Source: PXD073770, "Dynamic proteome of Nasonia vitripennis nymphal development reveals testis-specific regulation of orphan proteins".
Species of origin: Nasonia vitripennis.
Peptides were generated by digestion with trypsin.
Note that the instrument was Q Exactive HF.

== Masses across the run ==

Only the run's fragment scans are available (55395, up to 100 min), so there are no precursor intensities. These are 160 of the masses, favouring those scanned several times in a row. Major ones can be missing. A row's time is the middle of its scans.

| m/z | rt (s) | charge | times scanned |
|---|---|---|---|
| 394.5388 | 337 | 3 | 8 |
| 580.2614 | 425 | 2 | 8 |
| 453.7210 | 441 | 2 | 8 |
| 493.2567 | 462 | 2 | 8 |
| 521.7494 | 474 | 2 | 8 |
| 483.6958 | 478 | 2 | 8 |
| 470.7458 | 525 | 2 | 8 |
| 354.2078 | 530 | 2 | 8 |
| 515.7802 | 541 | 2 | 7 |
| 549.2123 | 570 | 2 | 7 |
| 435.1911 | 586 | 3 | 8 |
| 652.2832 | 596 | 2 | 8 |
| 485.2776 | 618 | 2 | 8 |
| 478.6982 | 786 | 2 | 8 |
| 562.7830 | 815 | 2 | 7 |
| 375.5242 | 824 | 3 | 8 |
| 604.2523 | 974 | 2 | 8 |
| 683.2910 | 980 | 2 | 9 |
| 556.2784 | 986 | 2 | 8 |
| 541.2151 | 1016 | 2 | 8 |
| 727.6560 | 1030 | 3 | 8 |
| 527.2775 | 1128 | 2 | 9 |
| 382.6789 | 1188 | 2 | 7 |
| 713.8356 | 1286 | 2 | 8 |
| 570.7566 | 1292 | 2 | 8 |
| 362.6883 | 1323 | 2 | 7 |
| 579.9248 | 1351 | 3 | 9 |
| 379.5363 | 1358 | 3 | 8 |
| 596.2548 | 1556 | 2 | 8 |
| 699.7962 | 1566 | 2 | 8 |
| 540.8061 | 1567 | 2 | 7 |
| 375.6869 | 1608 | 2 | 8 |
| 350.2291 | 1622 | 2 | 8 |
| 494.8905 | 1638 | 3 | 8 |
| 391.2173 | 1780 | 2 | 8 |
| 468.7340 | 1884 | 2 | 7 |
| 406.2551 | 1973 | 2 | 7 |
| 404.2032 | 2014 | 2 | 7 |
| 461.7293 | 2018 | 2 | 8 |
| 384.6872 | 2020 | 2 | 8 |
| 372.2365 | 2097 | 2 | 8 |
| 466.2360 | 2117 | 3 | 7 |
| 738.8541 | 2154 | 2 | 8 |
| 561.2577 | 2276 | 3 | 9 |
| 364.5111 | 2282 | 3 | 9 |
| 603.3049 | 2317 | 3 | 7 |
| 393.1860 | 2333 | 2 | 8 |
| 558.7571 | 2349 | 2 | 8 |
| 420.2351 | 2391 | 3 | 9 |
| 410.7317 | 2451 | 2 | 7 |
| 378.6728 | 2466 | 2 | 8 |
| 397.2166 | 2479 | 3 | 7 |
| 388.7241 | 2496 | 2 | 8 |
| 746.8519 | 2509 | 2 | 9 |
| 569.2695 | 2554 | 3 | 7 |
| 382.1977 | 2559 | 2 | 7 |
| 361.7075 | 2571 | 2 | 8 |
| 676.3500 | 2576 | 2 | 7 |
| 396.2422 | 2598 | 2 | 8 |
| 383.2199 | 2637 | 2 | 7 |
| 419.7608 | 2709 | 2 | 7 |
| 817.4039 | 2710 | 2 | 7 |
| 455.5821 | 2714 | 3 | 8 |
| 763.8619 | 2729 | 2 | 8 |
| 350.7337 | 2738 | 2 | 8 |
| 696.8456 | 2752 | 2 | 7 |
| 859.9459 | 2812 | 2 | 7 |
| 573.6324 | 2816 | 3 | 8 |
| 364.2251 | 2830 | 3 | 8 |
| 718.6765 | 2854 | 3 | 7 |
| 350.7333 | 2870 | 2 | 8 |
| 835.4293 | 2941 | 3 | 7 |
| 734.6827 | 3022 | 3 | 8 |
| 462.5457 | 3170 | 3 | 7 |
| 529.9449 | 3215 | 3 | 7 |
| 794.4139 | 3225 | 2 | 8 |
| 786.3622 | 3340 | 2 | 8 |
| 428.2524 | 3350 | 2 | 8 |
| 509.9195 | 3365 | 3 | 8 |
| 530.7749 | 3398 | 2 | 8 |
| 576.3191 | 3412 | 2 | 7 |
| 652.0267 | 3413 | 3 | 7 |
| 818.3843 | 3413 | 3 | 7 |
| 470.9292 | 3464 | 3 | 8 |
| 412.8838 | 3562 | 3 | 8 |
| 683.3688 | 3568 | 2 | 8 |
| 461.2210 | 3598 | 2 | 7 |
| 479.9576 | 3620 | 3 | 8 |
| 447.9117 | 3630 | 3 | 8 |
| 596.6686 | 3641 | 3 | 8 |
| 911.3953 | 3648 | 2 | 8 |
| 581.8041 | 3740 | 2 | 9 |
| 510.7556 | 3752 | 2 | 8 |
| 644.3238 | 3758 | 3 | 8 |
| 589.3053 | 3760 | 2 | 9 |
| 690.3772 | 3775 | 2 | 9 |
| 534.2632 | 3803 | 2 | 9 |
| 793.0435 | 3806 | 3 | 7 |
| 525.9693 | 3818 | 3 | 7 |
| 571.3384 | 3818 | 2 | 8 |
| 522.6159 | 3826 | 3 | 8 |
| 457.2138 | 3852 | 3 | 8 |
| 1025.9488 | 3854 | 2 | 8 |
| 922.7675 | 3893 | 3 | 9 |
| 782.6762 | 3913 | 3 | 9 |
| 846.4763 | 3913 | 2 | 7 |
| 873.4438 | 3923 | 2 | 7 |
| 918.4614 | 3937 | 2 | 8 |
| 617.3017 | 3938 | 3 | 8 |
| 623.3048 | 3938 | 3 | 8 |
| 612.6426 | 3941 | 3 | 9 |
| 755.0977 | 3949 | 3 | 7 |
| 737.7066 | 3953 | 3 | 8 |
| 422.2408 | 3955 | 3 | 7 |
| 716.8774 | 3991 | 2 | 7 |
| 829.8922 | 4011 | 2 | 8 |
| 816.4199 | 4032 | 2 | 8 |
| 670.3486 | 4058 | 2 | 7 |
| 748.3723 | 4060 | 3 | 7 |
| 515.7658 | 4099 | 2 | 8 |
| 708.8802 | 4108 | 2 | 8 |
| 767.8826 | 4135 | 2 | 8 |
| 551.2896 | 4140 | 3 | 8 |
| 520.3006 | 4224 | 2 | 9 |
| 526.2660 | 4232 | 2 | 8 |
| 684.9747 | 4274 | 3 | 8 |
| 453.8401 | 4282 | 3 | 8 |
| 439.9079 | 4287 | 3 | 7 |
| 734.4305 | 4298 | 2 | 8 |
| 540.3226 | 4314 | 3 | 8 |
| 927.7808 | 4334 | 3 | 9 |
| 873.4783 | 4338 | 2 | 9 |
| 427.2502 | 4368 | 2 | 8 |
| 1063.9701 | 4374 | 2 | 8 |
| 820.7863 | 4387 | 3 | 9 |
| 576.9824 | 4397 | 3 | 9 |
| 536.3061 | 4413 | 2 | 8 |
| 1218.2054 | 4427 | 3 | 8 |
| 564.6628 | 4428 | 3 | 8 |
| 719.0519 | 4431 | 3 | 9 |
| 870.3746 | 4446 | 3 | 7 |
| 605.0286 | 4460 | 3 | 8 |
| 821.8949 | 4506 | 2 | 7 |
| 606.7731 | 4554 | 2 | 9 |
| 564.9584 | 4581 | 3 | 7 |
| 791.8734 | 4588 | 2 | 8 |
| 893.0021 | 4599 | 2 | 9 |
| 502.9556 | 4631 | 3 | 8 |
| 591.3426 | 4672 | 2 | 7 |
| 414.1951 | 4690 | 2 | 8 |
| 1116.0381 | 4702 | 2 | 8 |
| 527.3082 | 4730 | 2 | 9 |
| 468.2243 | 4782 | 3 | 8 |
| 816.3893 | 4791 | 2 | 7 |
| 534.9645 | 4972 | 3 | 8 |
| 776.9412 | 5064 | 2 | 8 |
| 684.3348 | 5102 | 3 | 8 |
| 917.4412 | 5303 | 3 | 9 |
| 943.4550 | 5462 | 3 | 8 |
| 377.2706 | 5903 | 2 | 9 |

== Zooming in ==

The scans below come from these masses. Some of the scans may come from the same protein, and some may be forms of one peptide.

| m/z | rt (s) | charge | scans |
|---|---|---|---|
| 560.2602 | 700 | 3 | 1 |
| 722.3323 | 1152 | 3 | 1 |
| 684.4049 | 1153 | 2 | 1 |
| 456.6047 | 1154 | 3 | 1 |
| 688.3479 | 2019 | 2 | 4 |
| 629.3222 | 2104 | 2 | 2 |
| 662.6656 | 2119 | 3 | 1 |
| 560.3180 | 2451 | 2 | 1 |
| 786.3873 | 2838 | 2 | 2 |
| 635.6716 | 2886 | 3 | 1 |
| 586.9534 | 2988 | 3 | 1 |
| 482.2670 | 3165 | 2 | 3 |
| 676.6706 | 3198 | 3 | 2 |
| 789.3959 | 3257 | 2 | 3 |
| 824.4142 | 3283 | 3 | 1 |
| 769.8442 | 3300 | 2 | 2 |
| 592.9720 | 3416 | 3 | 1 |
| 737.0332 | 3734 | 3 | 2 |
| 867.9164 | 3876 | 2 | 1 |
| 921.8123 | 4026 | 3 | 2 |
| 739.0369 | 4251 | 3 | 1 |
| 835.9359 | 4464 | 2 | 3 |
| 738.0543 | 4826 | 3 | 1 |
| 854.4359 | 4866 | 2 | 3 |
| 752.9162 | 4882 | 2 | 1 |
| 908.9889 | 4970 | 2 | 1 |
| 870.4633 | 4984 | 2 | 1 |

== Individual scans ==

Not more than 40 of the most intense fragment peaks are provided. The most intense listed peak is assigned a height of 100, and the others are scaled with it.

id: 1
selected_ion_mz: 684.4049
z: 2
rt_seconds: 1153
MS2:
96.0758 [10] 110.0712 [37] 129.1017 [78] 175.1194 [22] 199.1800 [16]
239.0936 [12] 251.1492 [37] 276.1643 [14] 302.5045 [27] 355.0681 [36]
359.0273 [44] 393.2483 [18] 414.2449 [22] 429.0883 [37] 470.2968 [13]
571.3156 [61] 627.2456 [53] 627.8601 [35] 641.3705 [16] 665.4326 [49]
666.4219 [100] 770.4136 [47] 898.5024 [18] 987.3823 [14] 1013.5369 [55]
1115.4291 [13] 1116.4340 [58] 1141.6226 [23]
Call: ILKDKENLPAAR, probability 0.99
Protein: 6-phosphogluconolactonase (100119366, A0A7M7G857)
Peaks accounted for: 175.1194 -> y(1), 199.1800 -> a(2), 414.2449 -> y(4), 470.2968 -> b(4), 571.3156 -> y(10)++, 627.8601 -> y(11)++, 641.3705 -> y(6), 770.4136 -> y(7), 898.5024 -> y(8), 1013.5369 -> y(9), 1141.6226 -> y(10)

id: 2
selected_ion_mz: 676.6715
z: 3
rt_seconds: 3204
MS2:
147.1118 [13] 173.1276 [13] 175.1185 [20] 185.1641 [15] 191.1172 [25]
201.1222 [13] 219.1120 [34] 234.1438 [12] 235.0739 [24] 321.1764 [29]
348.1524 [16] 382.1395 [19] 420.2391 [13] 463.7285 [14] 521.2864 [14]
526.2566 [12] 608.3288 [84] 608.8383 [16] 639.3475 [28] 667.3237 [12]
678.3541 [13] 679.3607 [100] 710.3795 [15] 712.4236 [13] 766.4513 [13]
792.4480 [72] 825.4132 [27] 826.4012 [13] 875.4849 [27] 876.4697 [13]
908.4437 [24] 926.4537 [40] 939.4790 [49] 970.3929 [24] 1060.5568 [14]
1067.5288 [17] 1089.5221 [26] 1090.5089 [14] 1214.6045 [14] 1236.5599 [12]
Call: KPDANIADTYM[+15.9949]LASTVSSK, probability 0.99
Protein: Phosphoglucomutase-2 (100117450, A0A7M7LLI5)
Peaks accounted for: 147.1118 -> y(1), 173.1276 -> internal TV-CO, 201.1222 -> internal TV, 234.1438 -> y(2), 321.1764 -> y(3), 420.2391 -> y(4), 463.7285 -> b(9)++, 521.2864 -> y(5), 526.2566 -> b(5), 608.3288 -> y(6), 639.3475 -> b(6), 679.3607 -> y(7), 710.3795 -> b(7), 792.4480 -> y(8), 825.4132 -> b(8), 875.4849 -> y(9)-CH4SO, 908.4437 -> b(9)-H2O, 926.4537 -> b(9), 939.4790 -> y(9), 1089.5221 -> b(10), 1236.5599 -> b(11)

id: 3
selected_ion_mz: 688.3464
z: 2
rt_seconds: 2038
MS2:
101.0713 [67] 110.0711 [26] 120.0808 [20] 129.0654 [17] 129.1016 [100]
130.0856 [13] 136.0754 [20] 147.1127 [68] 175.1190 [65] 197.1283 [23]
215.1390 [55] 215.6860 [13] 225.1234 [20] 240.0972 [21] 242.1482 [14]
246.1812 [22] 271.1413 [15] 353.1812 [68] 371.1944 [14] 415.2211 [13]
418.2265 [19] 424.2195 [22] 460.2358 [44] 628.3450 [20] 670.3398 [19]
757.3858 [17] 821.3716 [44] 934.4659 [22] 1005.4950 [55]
Call: EIQALM[+15.9949]QQGDVK, probability 0.99
Protein: Phosphoglucomutase-2 (100117450, A0A7M7LLI5)
Peaks accounted for: 101.0713 -> immonium Q, 129.1016 -> y(1)-H2O, 130.0856 -> y(1)-NH3, 147.1127 -> y(1), 215.1390 -> a(2), 225.1234 -> b(2)-H2O, 242.1482 -> internal IQ, 246.1812 -> y(2), 353.1812 -> b(3)-H2O, 371.1944 -> b(3), 418.2265 -> y(4), 424.2195 -> b(4)-H2O, 757.3858 -> y(7)-CH4SO, 821.3716 -> y(7), 934.4659 -> y(8), 1005.4950 -> y(9)

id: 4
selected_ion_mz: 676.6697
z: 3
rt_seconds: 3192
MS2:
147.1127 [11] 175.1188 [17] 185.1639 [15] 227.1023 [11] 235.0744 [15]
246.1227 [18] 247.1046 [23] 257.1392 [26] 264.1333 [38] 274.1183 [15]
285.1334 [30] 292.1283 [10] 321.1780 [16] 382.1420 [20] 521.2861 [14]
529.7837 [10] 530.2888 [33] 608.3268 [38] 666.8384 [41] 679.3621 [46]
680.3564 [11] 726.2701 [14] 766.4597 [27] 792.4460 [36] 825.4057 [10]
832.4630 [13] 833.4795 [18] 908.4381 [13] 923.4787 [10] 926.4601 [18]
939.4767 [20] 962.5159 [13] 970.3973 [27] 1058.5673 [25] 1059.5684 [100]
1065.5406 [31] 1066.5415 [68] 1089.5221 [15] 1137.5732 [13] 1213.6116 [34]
Same precursor as scan 2 and at about the same time. Shared peaks include scan 2's b(10), y(1), y(3), y(5), y(6), y(7), y(8) and y(9).
Call: KPDANIADTYM[+15.9949]LASTVSSK, probability 0.99
Protein: Phosphoglucomutase-2 (100117450, A0A7M7LLI5)
Peaks accounted for: 147.1127 -> y(1), 321.1780 -> y(3), 521.2861 -> y(5), 608.3268 -> y(6), 679.3621 -> y(7), 792.4460 -> y(8), 825.4057 -> b(8), 908.4381 -> b(9)-H2O, 926.4601 -> b(9), 939.4767 -> y(9), 1089.5221 -> b(10)

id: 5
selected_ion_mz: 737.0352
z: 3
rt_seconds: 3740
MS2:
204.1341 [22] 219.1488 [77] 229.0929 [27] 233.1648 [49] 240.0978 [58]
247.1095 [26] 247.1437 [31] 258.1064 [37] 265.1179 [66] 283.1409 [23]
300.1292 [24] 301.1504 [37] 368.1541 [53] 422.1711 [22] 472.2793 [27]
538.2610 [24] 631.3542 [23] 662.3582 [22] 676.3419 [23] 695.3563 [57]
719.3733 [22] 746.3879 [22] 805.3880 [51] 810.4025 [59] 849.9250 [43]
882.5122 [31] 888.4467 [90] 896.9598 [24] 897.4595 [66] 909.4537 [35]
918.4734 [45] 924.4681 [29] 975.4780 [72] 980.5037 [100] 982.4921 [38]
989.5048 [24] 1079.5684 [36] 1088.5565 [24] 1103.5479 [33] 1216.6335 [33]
Call: FVYTPVHGVGHNYMIEAFK, probability 0.60
Protein: Phosphoglucomutase-2 (100117450, A0A7M7LLI5), if the peptide is right
Peaks accounted for: 219.1488 -> a(2), 247.1437 -> b(2), 849.9250 -> y(15)++

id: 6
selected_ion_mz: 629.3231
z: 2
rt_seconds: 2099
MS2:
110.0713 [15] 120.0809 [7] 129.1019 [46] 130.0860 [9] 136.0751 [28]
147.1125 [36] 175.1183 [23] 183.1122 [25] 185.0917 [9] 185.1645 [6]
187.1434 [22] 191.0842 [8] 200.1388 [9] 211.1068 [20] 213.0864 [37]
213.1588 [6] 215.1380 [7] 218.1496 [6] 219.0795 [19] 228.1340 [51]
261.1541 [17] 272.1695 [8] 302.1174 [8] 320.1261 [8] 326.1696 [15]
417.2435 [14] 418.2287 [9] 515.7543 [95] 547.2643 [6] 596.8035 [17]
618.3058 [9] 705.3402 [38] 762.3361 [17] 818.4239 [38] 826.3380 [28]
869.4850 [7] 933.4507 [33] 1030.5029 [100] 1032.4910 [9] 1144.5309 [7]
Call: INPDLSAEEAAK, probability 0.99
Protein: 6-phosphogluconolactonase (100119366, A0A7M7G857)
Peaks accounted for: 129.1019 -> y(1)-H2O, 130.0860 -> y(1)-NH3, 147.1125 -> y(1), 185.0917 -> internal PD-CO, 200.1388 -> a(2), 211.1068 -> b(2)-NH3, 213.0864 -> internal PD, 218.1496 -> y(2), 228.1340 -> b(2), 326.1696 -> internal PDL, 418.2287 -> y(4), 515.7543 -> y(10)++, 618.3058 -> y(6), 705.3402 -> y(7), 818.4239 -> y(8), 933.4507 -> y(9), 1030.5029 -> y(10)

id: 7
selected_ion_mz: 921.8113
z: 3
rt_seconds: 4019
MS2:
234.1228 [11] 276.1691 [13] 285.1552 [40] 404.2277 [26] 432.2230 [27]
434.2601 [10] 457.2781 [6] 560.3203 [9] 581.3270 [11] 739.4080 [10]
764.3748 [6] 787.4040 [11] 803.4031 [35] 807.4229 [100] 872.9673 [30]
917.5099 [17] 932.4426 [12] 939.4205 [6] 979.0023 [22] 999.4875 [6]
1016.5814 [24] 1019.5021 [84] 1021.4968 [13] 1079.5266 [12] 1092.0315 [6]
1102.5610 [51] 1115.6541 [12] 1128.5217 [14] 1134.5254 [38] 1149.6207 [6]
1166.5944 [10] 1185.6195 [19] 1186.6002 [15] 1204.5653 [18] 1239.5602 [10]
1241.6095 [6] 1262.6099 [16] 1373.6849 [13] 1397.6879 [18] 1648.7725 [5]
Call: VANFKPFIVVEEQKDPDPEFSTVK, probability 0.99
Protein: Phosphoglucomutase-2 (100117450, A0A7M7LLI5)
Peaks accounted for: 276.1691 -> internal FK, 285.1552 -> b(3), 404.2277 -> a(4), 432.2230 -> b(4), 434.2601 -> y(4), 457.2781 -> internal PFIV, 560.3203 -> b(5), 581.3270 -> y(5), 787.4040 -> b(7)-NH3, 807.4229 -> y(7), 872.9673 -> b(15)++, 917.5099 -> b(8), 979.0023 -> b(17)++, 1016.5814 -> b(9), 1019.5021 -> y(9), 1102.5610 -> y(19)++, 1115.6541 -> b(10), 1134.5254 -> y(10), 1166.5944 -> y(20)++, 1262.6099 -> y(11), 1648.7725 -> y(14)
Probable second peptide in the scan: AYHEQLSVAEITNAC[+57.0215]FEPANQM[+15.9949]VK, 3+, precursor 922.77. Ions: 803.4031 -> y(7), 932.4426 -> y(8), 999.4875 -> b(9), 1128.5217 -> b(10), 1241.6095 -> b(11)

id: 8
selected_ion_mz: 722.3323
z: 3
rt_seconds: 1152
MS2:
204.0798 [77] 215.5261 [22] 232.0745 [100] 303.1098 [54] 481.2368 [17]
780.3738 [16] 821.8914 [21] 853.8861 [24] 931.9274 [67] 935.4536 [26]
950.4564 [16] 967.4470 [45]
Call: C[+57.0215]AAGVM[+15.9949]VTASHNPKEDNGYK, probability 0.90
Protein: Phosphoglucomutase-2 (100117450, A0A7M7LLI5)
Peaks accounted for: 204.0798 -> a(2), 232.0745 -> b(2), 303.1098 -> b(3), 481.2368 -> y(4), 780.3738 -> y(14)++, 821.8914 -> y(15)-CH4SO++, 853.8861 -> y(15)++, 931.9274 -> y(17)++, 935.4536 -> y(18)-CH4SO++, 950.4564 -> y(8), 967.4470 -> y(18)++

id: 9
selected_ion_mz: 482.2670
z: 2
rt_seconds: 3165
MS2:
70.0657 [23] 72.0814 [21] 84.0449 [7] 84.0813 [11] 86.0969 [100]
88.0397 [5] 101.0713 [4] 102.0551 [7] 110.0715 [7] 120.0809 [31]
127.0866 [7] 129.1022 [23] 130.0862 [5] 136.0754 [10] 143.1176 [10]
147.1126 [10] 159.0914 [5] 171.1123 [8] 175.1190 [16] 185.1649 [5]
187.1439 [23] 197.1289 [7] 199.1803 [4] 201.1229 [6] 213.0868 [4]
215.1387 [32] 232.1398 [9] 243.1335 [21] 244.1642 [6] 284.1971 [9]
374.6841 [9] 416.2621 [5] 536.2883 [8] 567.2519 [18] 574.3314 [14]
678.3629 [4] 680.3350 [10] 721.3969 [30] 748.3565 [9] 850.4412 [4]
Call: LEFGTAGLR, probability 0.99
Protein: Phosphoglucomutase-2 (100117450, A0A7M7LLI5)
Peaks accounted for: 84.0449 -> immonium E-H2O, 86.0969 -> immonium L/I, 102.0551 -> immonium E, 120.0809 -> immonium F, 143.1176 -> internal GL-CO, 171.1123 -> internal GL, 175.1190 -> y(1), 215.1387 -> a(2), 243.1335 -> b(2), 416.2621 -> y(4), 574.3314 -> y(6), 721.3969 -> y(7), 850.4412 -> y(8)

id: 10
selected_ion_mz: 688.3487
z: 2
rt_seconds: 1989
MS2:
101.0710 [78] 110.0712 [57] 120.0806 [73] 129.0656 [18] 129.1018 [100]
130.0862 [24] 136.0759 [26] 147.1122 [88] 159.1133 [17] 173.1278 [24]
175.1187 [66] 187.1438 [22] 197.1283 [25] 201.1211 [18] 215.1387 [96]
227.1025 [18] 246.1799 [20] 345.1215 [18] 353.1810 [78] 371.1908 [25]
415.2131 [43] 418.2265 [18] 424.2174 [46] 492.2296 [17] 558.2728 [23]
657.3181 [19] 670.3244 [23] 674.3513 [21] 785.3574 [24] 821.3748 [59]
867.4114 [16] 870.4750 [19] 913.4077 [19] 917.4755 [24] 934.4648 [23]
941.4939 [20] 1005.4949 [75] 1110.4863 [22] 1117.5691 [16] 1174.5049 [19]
Same precursor as scan 3. Recurring here: that scan's b(3), y(1), y(2), y(4), y(7), y(8) and y(9).
Call: EIQALM[+15.9949]QQGDVK, probability 0.99
Protein: Phosphoglucomutase-2 (100117450, A0A7M7LLI5)
Peaks accounted for: 101.0710 -> immonium Q, 129.1018 -> y(1)-H2O, 130.0862 -> y(1)-NH3, 147.1122 -> y(1), 215.1387 -> a(2), 246.1799 -> y(2), 353.1810 -> b(3)-H2O, 371.1908 -> b(3), 418.2265 -> y(4), 424.2174 -> b(4)-H2O, 558.2728 -> y(10)-H2O++, 657.3181 -> y(6)-NH3, 674.3513 -> y(6), 821.3748 -> y(7), 934.4648 -> y(8), 941.4939 -> y(9)-CH4SO, 1005.4949 -> y(9)

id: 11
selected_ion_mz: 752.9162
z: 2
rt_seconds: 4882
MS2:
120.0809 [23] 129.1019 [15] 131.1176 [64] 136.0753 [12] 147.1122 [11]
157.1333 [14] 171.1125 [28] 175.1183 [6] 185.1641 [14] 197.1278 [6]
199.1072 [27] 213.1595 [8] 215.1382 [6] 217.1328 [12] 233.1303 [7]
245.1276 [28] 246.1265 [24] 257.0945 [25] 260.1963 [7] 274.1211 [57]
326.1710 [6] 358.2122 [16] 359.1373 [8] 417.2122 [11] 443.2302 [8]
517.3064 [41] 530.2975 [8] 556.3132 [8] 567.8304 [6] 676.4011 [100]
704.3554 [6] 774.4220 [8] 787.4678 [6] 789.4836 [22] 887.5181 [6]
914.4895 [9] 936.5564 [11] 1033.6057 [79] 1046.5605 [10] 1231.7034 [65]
Call: LC[+57.0215]PTPFIPYGVLK, probability 0.99
Protein: Phosphoglucomutase-2 (100117450, A0A7M7LLI5)
Peaks accounted for: 120.0809 -> immonium F, 129.1019 -> y(1)-H2O, 136.0753 -> immonium Y, 147.1122 -> y(1), 171.1125 -> internal PT-CO, 185.1641 -> internal VL-CO, 199.1072 -> internal PT, 213.1595 -> internal VL, 217.1328 -> internal PF-CO, 245.1276 -> internal PF, 246.1265 -> a(2), 260.1963 -> y(2), 274.1211 -> b(2), 358.2122 -> internal PFI, 359.1373 -> internal C[+57.0215]PT, 417.2122 -> internal PYGV, 443.2302 -> internal PTPF, 517.3064 -> y(9)++, 530.2975 -> internal PYGVL, 556.3132 -> internal PTPFI, 567.8304 -> y(10)++, 676.4011 -> y(6), 789.4836 -> y(7), 936.5564 -> y(8), 1033.6057 -> y(9), 1231.7034 -> y(11)

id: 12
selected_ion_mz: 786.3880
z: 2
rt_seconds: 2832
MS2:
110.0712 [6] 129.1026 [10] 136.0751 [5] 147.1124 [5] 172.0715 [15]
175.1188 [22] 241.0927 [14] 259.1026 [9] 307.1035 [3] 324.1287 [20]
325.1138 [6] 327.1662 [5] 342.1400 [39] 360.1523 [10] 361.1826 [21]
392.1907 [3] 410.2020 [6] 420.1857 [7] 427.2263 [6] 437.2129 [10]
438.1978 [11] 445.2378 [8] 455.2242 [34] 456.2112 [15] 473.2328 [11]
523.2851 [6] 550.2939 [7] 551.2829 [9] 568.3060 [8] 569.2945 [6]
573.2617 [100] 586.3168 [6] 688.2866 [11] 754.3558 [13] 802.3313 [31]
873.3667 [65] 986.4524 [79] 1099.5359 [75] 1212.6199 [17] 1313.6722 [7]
Call: NGSTIILANDPDADR, probability 0.99
Protein: Phosphoglucomutase-2 (100117450, A0A7M7LLI5)
Peaks accounted for: 172.0715 -> b(2), 175.1188 -> y(1), 241.0927 -> b(3)-H2O, 259.1026 -> b(3), 342.1400 -> b(4)-H2O, 360.1523 -> b(4), 361.1826 -> y(3), 445.2378 -> a(5), 455.2242 -> b(5)-H2O, 456.2112 -> b(5)-NH3, 473.2328 -> b(5), 568.3060 -> b(6)-H2O, 569.2945 -> b(6)-NH3, 573.2617 -> y(5), 586.3168 -> b(6), 688.2866 -> y(6), 802.3313 -> y(7), 873.3667 -> y(8), 986.4524 -> y(9), 1099.5359 -> y(10), 1212.6199 -> y(11), 1313.6722 -> y(12)

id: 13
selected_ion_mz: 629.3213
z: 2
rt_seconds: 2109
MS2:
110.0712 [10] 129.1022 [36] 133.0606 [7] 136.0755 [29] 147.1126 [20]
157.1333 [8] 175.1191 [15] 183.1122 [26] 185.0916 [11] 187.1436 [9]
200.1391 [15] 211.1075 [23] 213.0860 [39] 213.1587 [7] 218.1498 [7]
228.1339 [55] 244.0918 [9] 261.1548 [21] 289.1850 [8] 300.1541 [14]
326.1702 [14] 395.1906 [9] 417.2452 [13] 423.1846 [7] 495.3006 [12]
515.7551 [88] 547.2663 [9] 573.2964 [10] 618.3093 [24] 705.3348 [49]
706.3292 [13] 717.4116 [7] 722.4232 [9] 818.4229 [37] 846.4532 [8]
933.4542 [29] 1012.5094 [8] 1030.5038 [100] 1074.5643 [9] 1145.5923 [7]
Same precursor as scan 6 and at about the same time. Shared peaks include scan 6's y(1), y(2), y(6), y(7), y(8), y(9), y(10) and y(10)++.
Call: INPDLSAEEAAK, probability 0.99
Protein: 6-phosphogluconolactonase (100119366, A0A7M7G857)
Peaks accounted for: 129.1022 -> y(1)-H2O, 147.1126 -> y(1), 185.0916 -> internal PD-CO, 200.1391 -> a(2), 211.1075 -> b(2)-NH3, 213.0860 -> internal PD, 218.1498 -> y(2), 228.1339 -> b(2), 289.1850 -> y(3), 326.1702 -> internal PDL, 423.1846 -> b(4)-NH3, 515.7551 -> y(10)++, 547.2663 -> y(5), 618.3093 -> y(6), 705.3348 -> y(7), 818.4229 -> y(8), 933.4542 -> y(9), 1030.5038 -> y(10)
Probable second peptide in the scan: IADLELAEKEK, 2+, precursor 629.85. Ions: 300.1541 -> b(3), 717.4116 -> y(6), 846.4532 -> y(7), 1074.5643 -> y(9)

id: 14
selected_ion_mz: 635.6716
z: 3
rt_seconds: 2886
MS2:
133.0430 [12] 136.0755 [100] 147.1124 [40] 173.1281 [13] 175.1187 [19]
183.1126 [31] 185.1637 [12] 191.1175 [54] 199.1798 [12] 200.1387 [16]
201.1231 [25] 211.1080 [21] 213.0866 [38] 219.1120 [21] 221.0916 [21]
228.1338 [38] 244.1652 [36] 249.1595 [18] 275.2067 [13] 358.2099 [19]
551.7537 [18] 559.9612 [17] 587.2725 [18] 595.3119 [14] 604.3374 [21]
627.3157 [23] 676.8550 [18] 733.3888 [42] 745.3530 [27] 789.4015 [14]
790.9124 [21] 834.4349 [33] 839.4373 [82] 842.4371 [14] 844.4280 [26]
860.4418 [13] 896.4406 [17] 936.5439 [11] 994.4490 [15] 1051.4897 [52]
Compared with scan 6, the neutral mass is about 647.36 Da heavier. Shared peaks include scan 6's b(2) and y(1). Moved by the same mass, divided by the ion's charge: that scan's y(10)++ to 839.4373 (y(15)++ here).
Call: INPDLSAEEAAKDYIKK, probability 0.90
Protein: 6-phosphogluconolactonase (100119366, A0A7M7G857)
Peaks accounted for: 136.0755 -> immonium Y, 147.1124 -> y(1), 200.1387 -> a(2), 211.1080 -> b(2)-NH3, 228.1338 -> b(2), 275.2067 -> y(2), 559.9612 -> y(15)+++, 676.8550 -> y(12)++, 790.9124 -> y(14)++, 839.4373 -> y(15)++, 936.5439 -> y(8)

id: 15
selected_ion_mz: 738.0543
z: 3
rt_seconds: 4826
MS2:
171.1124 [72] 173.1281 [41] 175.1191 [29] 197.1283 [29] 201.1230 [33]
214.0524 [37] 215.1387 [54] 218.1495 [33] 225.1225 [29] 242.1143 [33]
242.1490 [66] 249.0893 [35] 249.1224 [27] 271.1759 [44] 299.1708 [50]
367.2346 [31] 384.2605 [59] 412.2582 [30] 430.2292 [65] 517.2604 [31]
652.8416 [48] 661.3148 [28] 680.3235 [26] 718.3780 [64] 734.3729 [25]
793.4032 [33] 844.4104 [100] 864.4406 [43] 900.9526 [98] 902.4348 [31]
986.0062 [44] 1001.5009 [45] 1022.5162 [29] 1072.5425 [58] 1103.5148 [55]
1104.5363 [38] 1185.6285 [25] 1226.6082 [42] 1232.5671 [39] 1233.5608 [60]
Call: LGAGLINC[+57.0215]DLIAHALYSPGEK, probability 0.99
Protein: Bifunctional coenzyme A synthase (A0A7M7HDD9)
Peaks accounted for: 171.1124 -> b(2), 242.1143 -> internal SPG, 242.1490 -> b(3), 271.1759 -> a(4), 299.1708 -> b(4), 384.2605 -> a(5), 412.2582 -> b(5), 430.2292 -> y(4), 517.2604 -> y(5), 680.3235 -> y(6), 793.4032 -> y(7), 844.4104 -> y(15)++, 864.4406 -> y(8), 900.9526 -> y(16)++, 986.0062 -> y(18)++, 1001.5009 -> y(9), 1072.5425 -> y(10), 1185.6285 -> y(11)

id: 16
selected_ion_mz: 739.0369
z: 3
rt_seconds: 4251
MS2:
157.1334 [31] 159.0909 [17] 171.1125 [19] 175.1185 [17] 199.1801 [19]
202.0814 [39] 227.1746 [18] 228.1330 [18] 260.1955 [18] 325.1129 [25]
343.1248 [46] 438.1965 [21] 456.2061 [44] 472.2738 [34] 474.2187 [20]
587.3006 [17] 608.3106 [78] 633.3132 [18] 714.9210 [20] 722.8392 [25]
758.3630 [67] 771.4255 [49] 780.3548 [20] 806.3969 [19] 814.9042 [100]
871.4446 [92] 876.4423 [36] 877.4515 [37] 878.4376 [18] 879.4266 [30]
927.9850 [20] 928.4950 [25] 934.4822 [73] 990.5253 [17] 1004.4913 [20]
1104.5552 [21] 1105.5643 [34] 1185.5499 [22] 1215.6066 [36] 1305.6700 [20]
Call: N[+0.9840]GSTIILANDPDADRLAC[+57.0215]AVK, probability 0.90
Protein: Phosphoglucomutase-2 (100117450, A0A7M7LLI5)
Peaks accounted for: 171.1125 -> internal AV, 199.1801 -> internal II-CO, 227.1746 -> internal II, 343.1248 -> b(4)-H2O, 456.2061 -> b(5)-H2O, 474.2187 -> b(5), 587.3006 -> b(6), 608.3106 -> y(11)++, 722.8392 -> y(13)++, 758.3630 -> y(14)++, 771.4255 -> b(8), 806.3969 -> y(15)-NH3++, 814.9042 -> y(15)++, 871.4446 -> y(16)++, 927.9850 -> y(17)++, 928.4950 -> y(17)++ isotope, 1215.6066 -> y(11)

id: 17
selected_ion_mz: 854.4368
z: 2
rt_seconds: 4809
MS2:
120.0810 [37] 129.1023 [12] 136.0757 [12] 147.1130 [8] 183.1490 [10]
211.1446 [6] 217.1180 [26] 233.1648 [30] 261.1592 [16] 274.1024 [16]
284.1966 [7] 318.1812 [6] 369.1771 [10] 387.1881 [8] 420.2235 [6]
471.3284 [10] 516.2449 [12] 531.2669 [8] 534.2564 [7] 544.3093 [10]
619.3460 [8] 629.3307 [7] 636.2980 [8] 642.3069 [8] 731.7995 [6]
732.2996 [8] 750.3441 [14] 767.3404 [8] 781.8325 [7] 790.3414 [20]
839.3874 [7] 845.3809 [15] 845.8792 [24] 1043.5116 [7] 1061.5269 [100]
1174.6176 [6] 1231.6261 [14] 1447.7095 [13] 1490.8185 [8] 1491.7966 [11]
Call: FLSEGLPTINTDWSK, probability 0.99
Protein: 6-phosphogluconolactonase (100119366, A0A7M7G857)
Peaks accounted for: 120.0810 -> immonium F, 129.1023 -> y(1)-H2O, 147.1130 -> y(1), 183.1490 -> internal LP-CO, 211.1446 -> internal LP, 217.1180 -> y(2)-NH3, 233.1648 -> a(2), 261.1592 -> b(2), 274.1024 -> internal SEG, 387.1881 -> internal LSEG, 420.2235 -> y(3), 516.2449 -> b(5)-H2O, 531.2669 -> y(9)++, 534.2564 -> b(5), 629.3307 -> b(6)-H2O, 636.2980 -> y(5), 642.3069 -> internal PTINTD, 750.3441 -> y(6), 1043.5116 -> y(9)-H2O, 1061.5269 -> y(9), 1174.6176 -> y(10), 1231.6261 -> y(11), 1447.7095 -> y(13)

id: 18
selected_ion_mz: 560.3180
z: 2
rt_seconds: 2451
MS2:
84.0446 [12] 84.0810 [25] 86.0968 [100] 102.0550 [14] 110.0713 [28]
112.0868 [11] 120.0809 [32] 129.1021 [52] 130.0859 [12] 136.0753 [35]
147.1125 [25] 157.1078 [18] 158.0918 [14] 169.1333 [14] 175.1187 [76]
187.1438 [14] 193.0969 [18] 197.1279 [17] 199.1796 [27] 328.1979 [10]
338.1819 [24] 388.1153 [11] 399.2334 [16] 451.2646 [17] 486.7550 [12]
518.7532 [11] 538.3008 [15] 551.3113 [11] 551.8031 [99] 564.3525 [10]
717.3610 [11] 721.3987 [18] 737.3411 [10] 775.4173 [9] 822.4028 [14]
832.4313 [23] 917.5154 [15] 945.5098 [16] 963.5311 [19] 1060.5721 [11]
Against scan 9, this peptide measures about 156.10 Da heavier. Recurring here: scan 9's y(1) and y(7). Shifted by that mass: that scan's b(2) to 399.2334 (b(3) here).
Call: RLEFGTAGLR, probability 0.99
Protein: Phosphoglucomutase-2 (100117450, A0A7M7LLI5)
Peaks accounted for: 84.0446 -> immonium E-H2O, 86.0968 -> immonium L/I, 102.0550 -> immonium E, 112.0868 -> immonium R-NH3, 120.0809 -> immonium F, 157.1078 -> y(1)-H2O, 158.0918 -> y(1)-NH3, 175.1187 -> y(1), 328.1979 -> y(3)-NH3, 399.2334 -> b(3), 551.3113 -> prec-H2O++, 551.8031 -> prec-NH3++, 721.3987 -> y(7), 775.4173 -> b(7), 832.4313 -> b(8), 917.5154 -> a(9), 945.5098 -> b(9), 963.5311 -> y(9)

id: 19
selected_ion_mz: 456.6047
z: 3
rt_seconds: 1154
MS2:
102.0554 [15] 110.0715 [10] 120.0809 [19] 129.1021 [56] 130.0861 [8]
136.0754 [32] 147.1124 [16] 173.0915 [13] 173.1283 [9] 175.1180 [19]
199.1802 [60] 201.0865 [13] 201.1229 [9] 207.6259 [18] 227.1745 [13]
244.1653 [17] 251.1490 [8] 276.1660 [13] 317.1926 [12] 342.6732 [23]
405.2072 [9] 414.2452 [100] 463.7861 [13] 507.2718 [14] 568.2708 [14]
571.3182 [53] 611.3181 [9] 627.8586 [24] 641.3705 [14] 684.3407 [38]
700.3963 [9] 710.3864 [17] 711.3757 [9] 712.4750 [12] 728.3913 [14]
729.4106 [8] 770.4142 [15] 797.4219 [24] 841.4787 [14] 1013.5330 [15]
The same neutral mass as scan 1, in a different charge state and at about the same time. Recurring here: that scan's y(1), y(4), y(6), y(7), y(9), y(10)++ and y(11)++.
Call: ILKDKENLPAAR, probability 0.99
Protein: 6-phosphogluconolactonase (100119366, A0A7M7G857)
Peaks accounted for: 102.0554 -> immonium E, 175.1180 -> y(1), 199.1802 -> a(2), 207.6259 -> y(4)++, 227.1745 -> b(2), 317.1926 -> y(3), 414.2452 -> y(4), 507.2718 -> y(9)++, 571.3182 -> y(10)++, 627.8586 -> y(11)++, 641.3705 -> y(6), 770.4142 -> y(7), 841.4787 -> b(7), 1013.5330 -> y(9)

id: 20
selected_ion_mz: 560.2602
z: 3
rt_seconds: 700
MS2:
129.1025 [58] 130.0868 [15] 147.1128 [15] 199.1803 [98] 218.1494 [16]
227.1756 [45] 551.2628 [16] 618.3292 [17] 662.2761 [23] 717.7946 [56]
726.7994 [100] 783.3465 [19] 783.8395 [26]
Call: LLEDSNHQEHEEAK, probability 0.90
Protein: Bifunctional coenzyme A synthase (A0A7M7HDD9)
Peaks accounted for: 129.1025 -> y(1)-H2O, 130.0868 -> y(1)-NH3, 147.1128 -> y(1), 199.1803 -> a(2), 218.1494 -> y(2), 227.1756 -> b(2), 662.2761 -> y(11)++, 717.7946 -> y(12)-H2O++, 726.7994 -> y(12)++, 783.3465 -> y(13)++

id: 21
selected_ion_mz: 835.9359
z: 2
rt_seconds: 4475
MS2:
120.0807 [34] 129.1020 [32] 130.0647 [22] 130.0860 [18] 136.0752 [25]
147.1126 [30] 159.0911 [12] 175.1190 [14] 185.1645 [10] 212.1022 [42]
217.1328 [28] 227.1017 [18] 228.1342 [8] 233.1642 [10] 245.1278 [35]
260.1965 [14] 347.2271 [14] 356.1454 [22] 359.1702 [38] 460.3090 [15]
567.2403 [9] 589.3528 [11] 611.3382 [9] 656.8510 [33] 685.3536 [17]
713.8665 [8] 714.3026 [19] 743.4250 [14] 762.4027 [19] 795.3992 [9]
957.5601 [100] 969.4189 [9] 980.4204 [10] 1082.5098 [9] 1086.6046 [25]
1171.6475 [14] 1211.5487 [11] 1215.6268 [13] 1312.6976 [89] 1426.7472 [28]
Call: FPNPEEPSALELSIK, probability 0.99
Protein: Phosphoglucomutase-2 (100117450, A0A7M7LLI5)
Peaks accounted for: 120.0807 -> immonium F, 129.1020 -> y(1)-H2O, 130.0860 -> y(1)-NH3, 147.1126 -> y(1), 212.1022 -> internal PN, 217.1328 -> a(2), 227.1017 -> internal PE, 245.1278 -> b(2), 260.1965 -> y(2), 347.2271 -> y(3), 356.1454 -> internal PEE, 359.1702 -> b(3), 460.3090 -> y(4), 567.2403 -> internal PNPEE, 589.3528 -> y(5), 611.3382 -> internal PSALEL, 656.8510 -> y(12)++, 713.8665 -> y(13)++, 714.3026 -> b(6), 762.4027 -> y(14)++, 957.5601 -> y(9), 969.4189 -> b(9), 1082.5098 -> b(10), 1086.6046 -> y(10), 1211.5487 -> b(11), 1215.6268 -> y(11), 1312.6976 -> y(12), 1426.7472 -> y(13)

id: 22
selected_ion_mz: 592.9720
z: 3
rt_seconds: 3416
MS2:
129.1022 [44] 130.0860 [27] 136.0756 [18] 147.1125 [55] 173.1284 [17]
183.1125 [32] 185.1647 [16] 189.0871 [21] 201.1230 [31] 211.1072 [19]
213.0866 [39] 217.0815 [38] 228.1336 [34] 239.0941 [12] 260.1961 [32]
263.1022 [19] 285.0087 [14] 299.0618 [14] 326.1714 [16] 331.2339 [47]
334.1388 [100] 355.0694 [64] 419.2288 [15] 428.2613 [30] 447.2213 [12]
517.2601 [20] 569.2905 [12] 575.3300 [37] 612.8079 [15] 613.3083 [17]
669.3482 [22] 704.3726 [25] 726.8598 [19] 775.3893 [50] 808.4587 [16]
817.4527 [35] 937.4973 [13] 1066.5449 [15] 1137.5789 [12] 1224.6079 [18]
Relative to scan 14, the neutral mass is about 128.10 Da lighter. The peaks in common include that scan's b(2) and y(1). Shifted by that mass, divided by the ion's charge: that scan's y(8) to 808.4587 (y(7) here), y(12)++ to 612.8079 (y(11)++ here), y(14)++ to 726.8598 (y(13)++ here), y(15)++ to 775.3893 (y(14)++ here), y(15)+++ to 517.2601 (y(14)+++ here).
Call: INPDLSAEEAAKDYIK, probability 0.99
Protein: 6-phosphogluconolactonase (100119366, A0A7M7G857)
Peaks accounted for: 129.1022 -> y(1)-H2O, 130.0860 -> y(1)-NH3, 136.0756 -> immonium Y, 147.1125 -> y(1), 211.1072 -> b(2)-NH3, 228.1336 -> b(2), 260.1961 -> y(2), 326.1714 -> internal PDL, 517.2601 -> y(14)+++, 569.2905 -> y(10)++, 612.8079 -> y(11)++, 613.3083 -> y(11)++ isotope, 669.3482 -> y(12)++, 726.8598 -> y(13)++, 775.3893 -> y(14)++, 808.4587 -> y(7), 937.4973 -> y(8), 1066.5449 -> y(9), 1137.5789 -> y(10), 1224.6079 -> y(11)

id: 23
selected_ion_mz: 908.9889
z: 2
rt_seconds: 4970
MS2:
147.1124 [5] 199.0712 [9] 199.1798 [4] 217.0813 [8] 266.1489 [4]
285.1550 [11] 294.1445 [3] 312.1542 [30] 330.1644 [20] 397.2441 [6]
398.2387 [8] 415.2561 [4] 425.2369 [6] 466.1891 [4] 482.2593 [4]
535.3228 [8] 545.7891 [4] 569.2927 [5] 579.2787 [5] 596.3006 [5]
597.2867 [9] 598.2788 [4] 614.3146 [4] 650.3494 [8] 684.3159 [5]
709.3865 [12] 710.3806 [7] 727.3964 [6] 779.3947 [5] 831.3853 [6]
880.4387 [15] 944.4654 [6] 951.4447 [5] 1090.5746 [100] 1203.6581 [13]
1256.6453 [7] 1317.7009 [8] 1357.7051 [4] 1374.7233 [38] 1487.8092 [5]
Call: ESLIGNLPITEDQFIK, probability 0.99
Protein: 6-phosphogluconolactonase (100119366, A0A7M7G857)
Peaks accounted for: 147.1124 -> y(1), 199.0712 -> b(2)-H2O, 217.0813 -> b(2), 285.1550 -> internal IGN, 312.1542 -> b(3)-H2O, 330.1644 -> b(3), 398.2387 -> internal LIGN, 425.2369 -> b(4)-H2O, 482.2593 -> b(5)-H2O, 535.3228 -> y(4), 545.7891 -> y(9)++, 596.3006 -> b(6)-H2O, 597.2867 -> b(6)-NH3, 614.3146 -> b(6), 650.3494 -> y(5), 684.3159 -> internal PITEDQ, 709.3865 -> b(7)-H2O, 727.3964 -> b(7), 779.3947 -> y(6), 880.4387 -> y(7), 1090.5746 -> y(9), 1203.6581 -> y(10), 1317.7009 -> y(11), 1357.7051 -> y(12)-NH3, 1374.7233 -> y(12), 1487.8092 -> y(13)

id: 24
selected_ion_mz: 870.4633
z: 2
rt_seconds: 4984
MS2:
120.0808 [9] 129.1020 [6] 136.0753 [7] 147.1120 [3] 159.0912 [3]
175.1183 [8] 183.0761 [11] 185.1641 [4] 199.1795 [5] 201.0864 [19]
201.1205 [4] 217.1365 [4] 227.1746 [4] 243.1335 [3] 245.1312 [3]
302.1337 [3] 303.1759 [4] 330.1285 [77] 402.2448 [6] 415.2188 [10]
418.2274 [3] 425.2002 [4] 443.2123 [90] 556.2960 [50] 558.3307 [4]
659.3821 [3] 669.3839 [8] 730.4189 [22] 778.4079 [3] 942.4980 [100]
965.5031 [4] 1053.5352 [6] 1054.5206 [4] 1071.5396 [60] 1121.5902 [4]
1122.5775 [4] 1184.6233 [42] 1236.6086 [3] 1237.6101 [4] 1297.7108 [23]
Call: [+42.0106]-SAEILIEPDATGVVQR, probability 0.99
Protein: 6-phosphogluconolactonase (100119366, A0A7M7G857)
Peaks accounted for: 175.1183 -> y(1), 183.0761 -> b(2)-H2O, 199.1795 -> internal IL-CO, 201.0864 -> b(2), 227.1746 -> internal IL, 243.1335 -> internal EI, 302.1337 -> a(3), 303.1759 -> y(2), 330.1285 -> b(3), 402.2448 -> y(3), 415.2188 -> a(4), 425.2002 -> b(4)-H2O, 443.2123 -> b(4), 556.2960 -> b(5), 558.3307 -> y(5), 659.3821 -> y(6), 669.3839 -> b(6), 730.4189 -> y(7), 942.4980 -> y(9), 1053.5352 -> y(10)-H2O, 1054.5206 -> y(10)-NH3, 1071.5396 -> y(10), 1184.6233 -> y(11), 1297.7108 -> y(12)

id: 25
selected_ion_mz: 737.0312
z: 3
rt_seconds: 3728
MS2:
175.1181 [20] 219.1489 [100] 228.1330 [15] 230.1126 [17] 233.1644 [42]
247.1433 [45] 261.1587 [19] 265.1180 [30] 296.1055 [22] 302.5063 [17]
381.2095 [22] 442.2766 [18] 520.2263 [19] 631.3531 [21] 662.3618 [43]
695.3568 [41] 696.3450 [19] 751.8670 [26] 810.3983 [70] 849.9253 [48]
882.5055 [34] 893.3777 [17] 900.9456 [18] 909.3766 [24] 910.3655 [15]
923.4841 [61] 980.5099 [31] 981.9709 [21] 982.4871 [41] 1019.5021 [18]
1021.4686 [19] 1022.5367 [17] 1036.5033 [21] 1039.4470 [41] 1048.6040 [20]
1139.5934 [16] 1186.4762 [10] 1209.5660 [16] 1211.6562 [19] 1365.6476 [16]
Call: FVYTPVHGVGHNYMIEAFK, probability 0.90
Protein: Phosphoglucomutase-2 (100117450, A0A7M7LLI5)
Peaks accounted for: 219.1489 -> a(2), 247.1433 -> b(2), 751.8670 -> y(13)++, 849.9253 -> y(15)++, 981.9709 -> y(17)++, 1209.5660 -> y(10), 1365.6476 -> y(12)

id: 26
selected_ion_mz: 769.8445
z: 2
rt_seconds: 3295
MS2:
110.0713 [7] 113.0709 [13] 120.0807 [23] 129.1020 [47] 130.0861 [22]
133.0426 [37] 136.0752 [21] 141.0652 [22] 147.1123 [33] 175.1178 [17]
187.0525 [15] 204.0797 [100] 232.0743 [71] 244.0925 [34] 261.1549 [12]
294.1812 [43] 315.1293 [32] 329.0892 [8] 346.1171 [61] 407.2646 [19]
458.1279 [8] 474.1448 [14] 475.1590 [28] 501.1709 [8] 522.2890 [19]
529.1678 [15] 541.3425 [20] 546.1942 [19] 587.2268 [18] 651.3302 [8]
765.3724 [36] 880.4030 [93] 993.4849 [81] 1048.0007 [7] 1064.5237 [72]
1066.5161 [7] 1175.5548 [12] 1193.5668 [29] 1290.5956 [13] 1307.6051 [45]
Call: C[+57.0215]ANEAIDNEDIFK, probability 0.99
Protein: 6-phosphogluconolactonase (100119366, A0A7M7G857)
Peaks accounted for: 120.0807 -> immonium F, 129.1020 -> y(1)-H2O, 130.0861 -> y(1)-NH3, 133.0426 -> a(1), 147.1123 -> y(1), 204.0797 -> a(2), 232.0743 -> b(2), 244.0925 -> internal NE, 294.1812 -> y(2), 315.1293 -> internal ANE, 329.0892 -> b(3)-NH3, 346.1171 -> b(3), 407.2646 -> y(3), 458.1279 -> b(4)-NH3, 474.1448 -> internal DNED, 475.1590 -> b(4), 522.2890 -> y(4), 529.1678 -> b(5)-NH3, 546.1942 -> b(5), 651.3302 -> y(5), 765.3724 -> y(6), 880.4030 -> y(7), 993.4849 -> y(8), 1064.5237 -> y(9), 1175.5548 -> y(10)-H2O, 1193.5668 -> y(10), 1307.6051 -> y(11)

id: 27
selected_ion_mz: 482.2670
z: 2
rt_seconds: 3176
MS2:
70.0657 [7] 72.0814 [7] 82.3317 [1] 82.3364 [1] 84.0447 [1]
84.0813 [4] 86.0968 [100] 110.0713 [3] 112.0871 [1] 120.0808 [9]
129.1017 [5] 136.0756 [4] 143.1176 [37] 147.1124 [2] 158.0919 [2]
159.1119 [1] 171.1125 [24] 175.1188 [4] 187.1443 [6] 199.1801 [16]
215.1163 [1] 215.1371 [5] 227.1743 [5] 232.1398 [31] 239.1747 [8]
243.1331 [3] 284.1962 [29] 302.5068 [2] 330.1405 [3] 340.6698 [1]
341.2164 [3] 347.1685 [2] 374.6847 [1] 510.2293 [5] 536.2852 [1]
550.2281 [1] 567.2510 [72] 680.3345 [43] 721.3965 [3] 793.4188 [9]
Call: GIILGYDGR, probability 0.99
Protein: Phosphoglucomutase-2 (100117450, A0A7M7LLI5)
Peaks accounted for: 86.0968 -> immonium L/I, 112.0871 -> immonium R-NH3, 136.0756 -> immonium Y, 143.1176 -> a(2), 158.0919 -> y(1)-NH3, 171.1125 -> b(2), 175.1188 -> y(1), 199.1801 -> internal II-CO, 215.1163 -> y(2)-NH3, 227.1743 -> internal II, 232.1398 -> y(2), 284.1962 -> b(3), 330.1405 -> y(3)-NH3, 340.6698 -> y(6)++, 347.1685 -> y(3), 510.2293 -> y(4), 550.2281 -> y(5)-NH3, 567.2510 -> y(5), 680.3345 -> y(6), 793.4188 -> y(7)

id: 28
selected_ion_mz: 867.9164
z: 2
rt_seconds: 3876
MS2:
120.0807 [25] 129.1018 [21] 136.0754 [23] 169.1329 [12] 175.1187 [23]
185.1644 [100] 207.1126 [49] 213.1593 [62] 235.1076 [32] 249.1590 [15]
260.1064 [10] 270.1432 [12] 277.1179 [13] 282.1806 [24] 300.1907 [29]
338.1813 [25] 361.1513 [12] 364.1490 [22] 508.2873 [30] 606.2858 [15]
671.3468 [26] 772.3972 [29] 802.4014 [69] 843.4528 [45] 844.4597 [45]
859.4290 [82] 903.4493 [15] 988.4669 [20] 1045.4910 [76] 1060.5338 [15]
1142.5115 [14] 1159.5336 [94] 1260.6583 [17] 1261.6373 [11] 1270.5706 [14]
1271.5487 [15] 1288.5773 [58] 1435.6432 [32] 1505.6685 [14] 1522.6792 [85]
Call: IVSFENGESTYGLYR, probability 0.99
Protein: 6-phosphogluconolactonase (100119366, A0A7M7G857)
Peaks accounted for: 120.0807 -> immonium F, 136.0754 -> immonium Y, 175.1187 -> y(1), 185.1644 -> a(2), 207.1126 -> internal SF-CO, 213.1593 -> b(2), 235.1076 -> internal SF, 277.1179 -> internal FE, 282.1806 -> b(3)-H2O, 300.1907 -> b(3), 338.1813 -> y(2), 364.1490 -> internal SFE, 508.2873 -> y(4), 671.3468 -> y(5), 772.3972 -> y(6), 859.4290 -> y(7), 988.4669 -> y(8), 1045.4910 -> y(9), 1142.5115 -> y(10)-NH3, 1159.5336 -> y(10), 1270.5706 -> y(11)-H2O, 1271.5487 -> y(11)-NH3, 1288.5773 -> y(11), 1435.6432 -> y(12), 1522.6792 -> y(13)

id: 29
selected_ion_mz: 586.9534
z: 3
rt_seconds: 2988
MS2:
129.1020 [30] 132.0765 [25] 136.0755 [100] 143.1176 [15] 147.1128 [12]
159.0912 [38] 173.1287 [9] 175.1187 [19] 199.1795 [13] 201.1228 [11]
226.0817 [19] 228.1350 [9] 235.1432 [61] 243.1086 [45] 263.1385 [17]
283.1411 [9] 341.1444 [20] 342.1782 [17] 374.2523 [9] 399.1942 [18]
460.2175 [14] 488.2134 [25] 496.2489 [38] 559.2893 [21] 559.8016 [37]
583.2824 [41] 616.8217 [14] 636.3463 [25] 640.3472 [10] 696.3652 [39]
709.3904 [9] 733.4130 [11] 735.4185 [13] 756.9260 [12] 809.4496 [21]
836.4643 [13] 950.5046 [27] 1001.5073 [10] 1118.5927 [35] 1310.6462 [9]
Call: VYWDNGSQIISPHDK, probability 0.99
Protein: Phosphoglucomutase-2 (100117450, A0A7M7LLI5)
Peaks accounted for: 129.1020 -> y(1)-H2O, 136.0755 -> immonium Y, 147.1128 -> y(1), 159.0912 -> immonium W, 173.1287 -> internal IS-CO, 201.1228 -> internal IS, 235.1432 -> a(2), 263.1385 -> b(2), 283.1411 -> y(5)-H2O++, 399.1942 -> y(3), 496.2489 -> y(4), 583.2824 -> y(5), 696.3652 -> y(6), 809.4496 -> y(7)
Probable second peptide in the scan: NQVALNPANTVFDAKR, 3+, precursor 586.65. Ions: 175.1187 -> y(1), 243.1086 -> b(2), 342.1782 -> b(3), 374.2523 -> y(3), 636.3463 -> y(5), 735.4185 -> y(6), 836.4643 -> y(7), 950.5046 -> y(8), 1118.5927 -> y(10)

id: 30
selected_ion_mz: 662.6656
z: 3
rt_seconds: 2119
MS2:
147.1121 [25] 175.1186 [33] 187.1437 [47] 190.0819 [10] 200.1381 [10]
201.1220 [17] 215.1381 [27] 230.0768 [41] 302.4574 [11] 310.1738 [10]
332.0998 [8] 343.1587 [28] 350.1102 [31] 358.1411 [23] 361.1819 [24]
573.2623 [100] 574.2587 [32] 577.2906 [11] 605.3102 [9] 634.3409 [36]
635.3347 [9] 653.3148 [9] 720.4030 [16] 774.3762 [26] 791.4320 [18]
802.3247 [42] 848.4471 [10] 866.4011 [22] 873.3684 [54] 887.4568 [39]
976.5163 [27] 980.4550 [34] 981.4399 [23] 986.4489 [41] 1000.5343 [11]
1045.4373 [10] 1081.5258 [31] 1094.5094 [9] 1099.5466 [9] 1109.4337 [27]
Relative to scan 12, this peptide measures about 414.21 Da heavier. The peaks in common include that scan's y(1), y(3), y(5), y(7), y(8), y(9) and y(10). Moved by the same mass: that scan's b(4) to 774.3762 (b(8) here), b(5) to 887.4568 (b(9) here), b(6) to 1000.5343 (b(10) here).
Call: TANKNGSTIILANDPDADR, probability 0.90
Protein: Phosphoglucomutase-2 (100117450, A0A7M7LLI5)
Peaks accounted for: 175.1186 -> y(1), 187.1437 -> internal TI-CO, 215.1381 -> internal TI, 230.0768 -> internal ND, 361.1819 -> y(3), 573.2623 -> y(5), 774.3762 -> b(8), 802.3247 -> y(7), 873.3684 -> y(8), 887.4568 -> b(9), 986.4489 -> y(9), 1000.5343 -> b(10), 1081.5258 -> y(10)-H2O, 1099.5466 -> y(10)

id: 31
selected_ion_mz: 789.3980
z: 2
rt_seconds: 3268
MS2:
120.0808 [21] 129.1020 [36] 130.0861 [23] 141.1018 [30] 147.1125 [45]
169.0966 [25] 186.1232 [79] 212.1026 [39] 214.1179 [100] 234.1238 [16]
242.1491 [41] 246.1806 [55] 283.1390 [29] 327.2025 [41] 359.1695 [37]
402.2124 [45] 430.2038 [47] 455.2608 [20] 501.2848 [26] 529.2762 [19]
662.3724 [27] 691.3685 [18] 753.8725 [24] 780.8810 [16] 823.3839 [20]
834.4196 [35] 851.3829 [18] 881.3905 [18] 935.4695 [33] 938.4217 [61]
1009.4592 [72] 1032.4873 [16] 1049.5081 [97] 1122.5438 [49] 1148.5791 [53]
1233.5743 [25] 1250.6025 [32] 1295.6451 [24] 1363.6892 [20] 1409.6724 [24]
Call: APNFVNTGDSTLDVK, probability 0.99
Protein: Phosphoglucomutase-2 (100117450, A0A7M7LLI5)
Peaks accounted for: 120.0808 -> immonium F, 129.1020 -> y(1)-H2O, 130.0861 -> y(1)-NH3, 141.1018 -> a(2), 147.1125 -> y(1), 169.0966 -> b(2), 186.1232 -> internal VN-CO, 212.1026 -> internal PN, 214.1179 -> internal VN, 246.1806 -> y(2), 283.1390 -> b(3), 359.1695 -> internal PNF, 402.2124 -> a(4), 430.2038 -> b(4), 501.2848 -> a(5), 529.2762 -> b(5), 662.3724 -> y(6), 753.8725 -> y(14)++, 780.8810 -> prec-NH3++, 834.4196 -> y(8), 935.4695 -> y(9), 1032.4873 -> y(10)-NH3, 1049.5081 -> y(10), 1148.5791 -> y(11), 1295.6451 -> y(12)

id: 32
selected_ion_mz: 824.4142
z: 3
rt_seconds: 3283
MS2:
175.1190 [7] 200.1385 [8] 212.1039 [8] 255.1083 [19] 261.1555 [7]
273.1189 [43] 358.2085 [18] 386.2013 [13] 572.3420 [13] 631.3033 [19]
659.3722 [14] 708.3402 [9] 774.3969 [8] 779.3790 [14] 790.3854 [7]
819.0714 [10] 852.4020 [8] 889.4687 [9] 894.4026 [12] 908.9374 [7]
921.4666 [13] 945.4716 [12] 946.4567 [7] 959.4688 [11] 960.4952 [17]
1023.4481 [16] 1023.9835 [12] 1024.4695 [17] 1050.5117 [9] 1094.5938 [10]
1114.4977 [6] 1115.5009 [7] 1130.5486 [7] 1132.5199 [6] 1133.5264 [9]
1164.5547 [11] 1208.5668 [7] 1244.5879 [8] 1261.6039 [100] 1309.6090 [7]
Call: none found

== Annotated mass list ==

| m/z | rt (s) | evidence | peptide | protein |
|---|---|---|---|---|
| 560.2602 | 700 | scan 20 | LLEDSNHQEHEEAK | Bifunctional coenzyme A synthase (A0A7M7HDD9) |
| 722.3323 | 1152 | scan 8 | C[+57.0215]AAGVM[+15.9949]VTASHNPKEDNGYK | Phosphoglucomutase-2 (A0A7M7LLI5) |
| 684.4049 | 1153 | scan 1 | ILKDKENLPAAR | 6-phosphogluconolactonase (A0A7M7G857) |
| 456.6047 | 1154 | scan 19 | ILKDKENLPAAR | 6-phosphogluconolactonase (A0A7M7G857) |
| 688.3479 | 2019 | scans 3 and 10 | EIQALM[+15.9949]QQGDVK | Phosphoglucomutase-2 (A0A7M7LLI5) |
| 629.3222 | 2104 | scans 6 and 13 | INPDLSAEEAAK | 6-phosphogluconolactonase (A0A7M7G857) |
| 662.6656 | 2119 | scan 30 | TANKNGSTIILANDPDADR | Phosphoglucomutase-2 (A0A7M7LLI5) |
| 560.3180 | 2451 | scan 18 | RLEFGTAGLR | Phosphoglucomutase-2 (A0A7M7LLI5) |
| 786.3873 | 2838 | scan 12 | NGSTIILANDPDADR | Phosphoglucomutase-2 (A0A7M7LLI5) |
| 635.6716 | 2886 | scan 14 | INPDLSAEEAAKDYIKK | 6-phosphogluconolactonase (A0A7M7G857) |
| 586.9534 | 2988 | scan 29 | VYWDNGSQIISPHDK | Phosphoglucomutase-2 (A0A7M7LLI5) |
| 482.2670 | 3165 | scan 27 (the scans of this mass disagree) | GIILGYDGR | Phosphoglucomutase-2 (A0A7M7LLI5) |
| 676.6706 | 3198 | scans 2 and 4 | KPDANIADTYM[+15.9949]LASTVSSK | Phosphoglucomutase-2 (A0A7M7LLI5) |
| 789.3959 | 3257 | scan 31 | APNFVNTGDSTLDVK | Phosphoglucomutase-2 (A0A7M7LLI5) |
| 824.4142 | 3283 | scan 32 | unassigned | - |
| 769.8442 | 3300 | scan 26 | C[+57.0215]ANEAIDNEDIFK | 6-phosphogluconolactonase (A0A7M7G857) |
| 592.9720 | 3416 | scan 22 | INPDLSAEEAAKDYIK | 6-phosphogluconolactonase (A0A7M7G857) |
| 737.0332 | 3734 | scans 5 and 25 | FVYTPVHGVGHNYMIEAFK | Phosphoglucomutase-2 (A0A7M7LLI5) |
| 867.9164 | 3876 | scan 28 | IVSFENGESTYGLYR | 6-phosphogluconolactonase (A0A7M7G857) |
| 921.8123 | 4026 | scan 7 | VANFKPFIVVEEQKDPDPEFSTVK | Phosphoglucomutase-2 (A0A7M7LLI5) |
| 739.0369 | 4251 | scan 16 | N[+0.9840]GSTIILANDPDADRLAC[+57.0215]AVK | Phosphoglucomutase-2 (A0A7M7LLI5) |
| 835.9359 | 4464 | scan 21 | FPNPEEPSALELSIK | Phosphoglucomutase-2 (A0A7M7LLI5) |
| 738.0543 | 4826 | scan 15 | LGAGLINC[+57.0215]DLIAHALYSPGEK | Bifunctional coenzyme A synthase (A0A7M7HDD9) |
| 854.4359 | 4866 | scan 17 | FLSEGLPTINTDWSK | 6-phosphogluconolactonase (A0A7M7G857) |
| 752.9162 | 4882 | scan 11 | LC[+57.0215]PTPFIPYGVLK | Phosphoglucomutase-2 (A0A7M7LLI5) |
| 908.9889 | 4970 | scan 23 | ESLIGNLPITEDQFIK | 6-phosphogluconolactonase (A0A7M7G857) |
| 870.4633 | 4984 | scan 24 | [+42.0106]-SAEILIEPDATGVVQR | 6-phosphogluconolactonase (A0A7M7G857) |

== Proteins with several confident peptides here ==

- Scans 1, 6, 13, 14, 17, 19, 22, 23, 24, 26 and 28: 9 peptides of 6-phosphogluconolactonase (100119366, A0A7M7G857). These scans cover residues 2-17, 25-37, 48-62, 72-119 and 205-216 of its 236 residues.
- Scans 2, 3, 4, 7, 8, 9, 10, 11, 12, 16, 18, 21, 25, 27, 29, 30 and 31: 15 peptides of Phosphoglucomutase-2 (100117450, A0A7M7LLI5). These scans cover residues 2-16, 32-43, 52-61, 98-106, 133-145, 148-182, 242-324 and 354-372 of its 605 residues. Scan 5 may belong here too.
- Scans 15 and 20: 2 peptides of Bifunctional coenzyme A synthase (A0A7M7HDD9). These scans cover residues 281-294 and 344-364 of its 525 residues.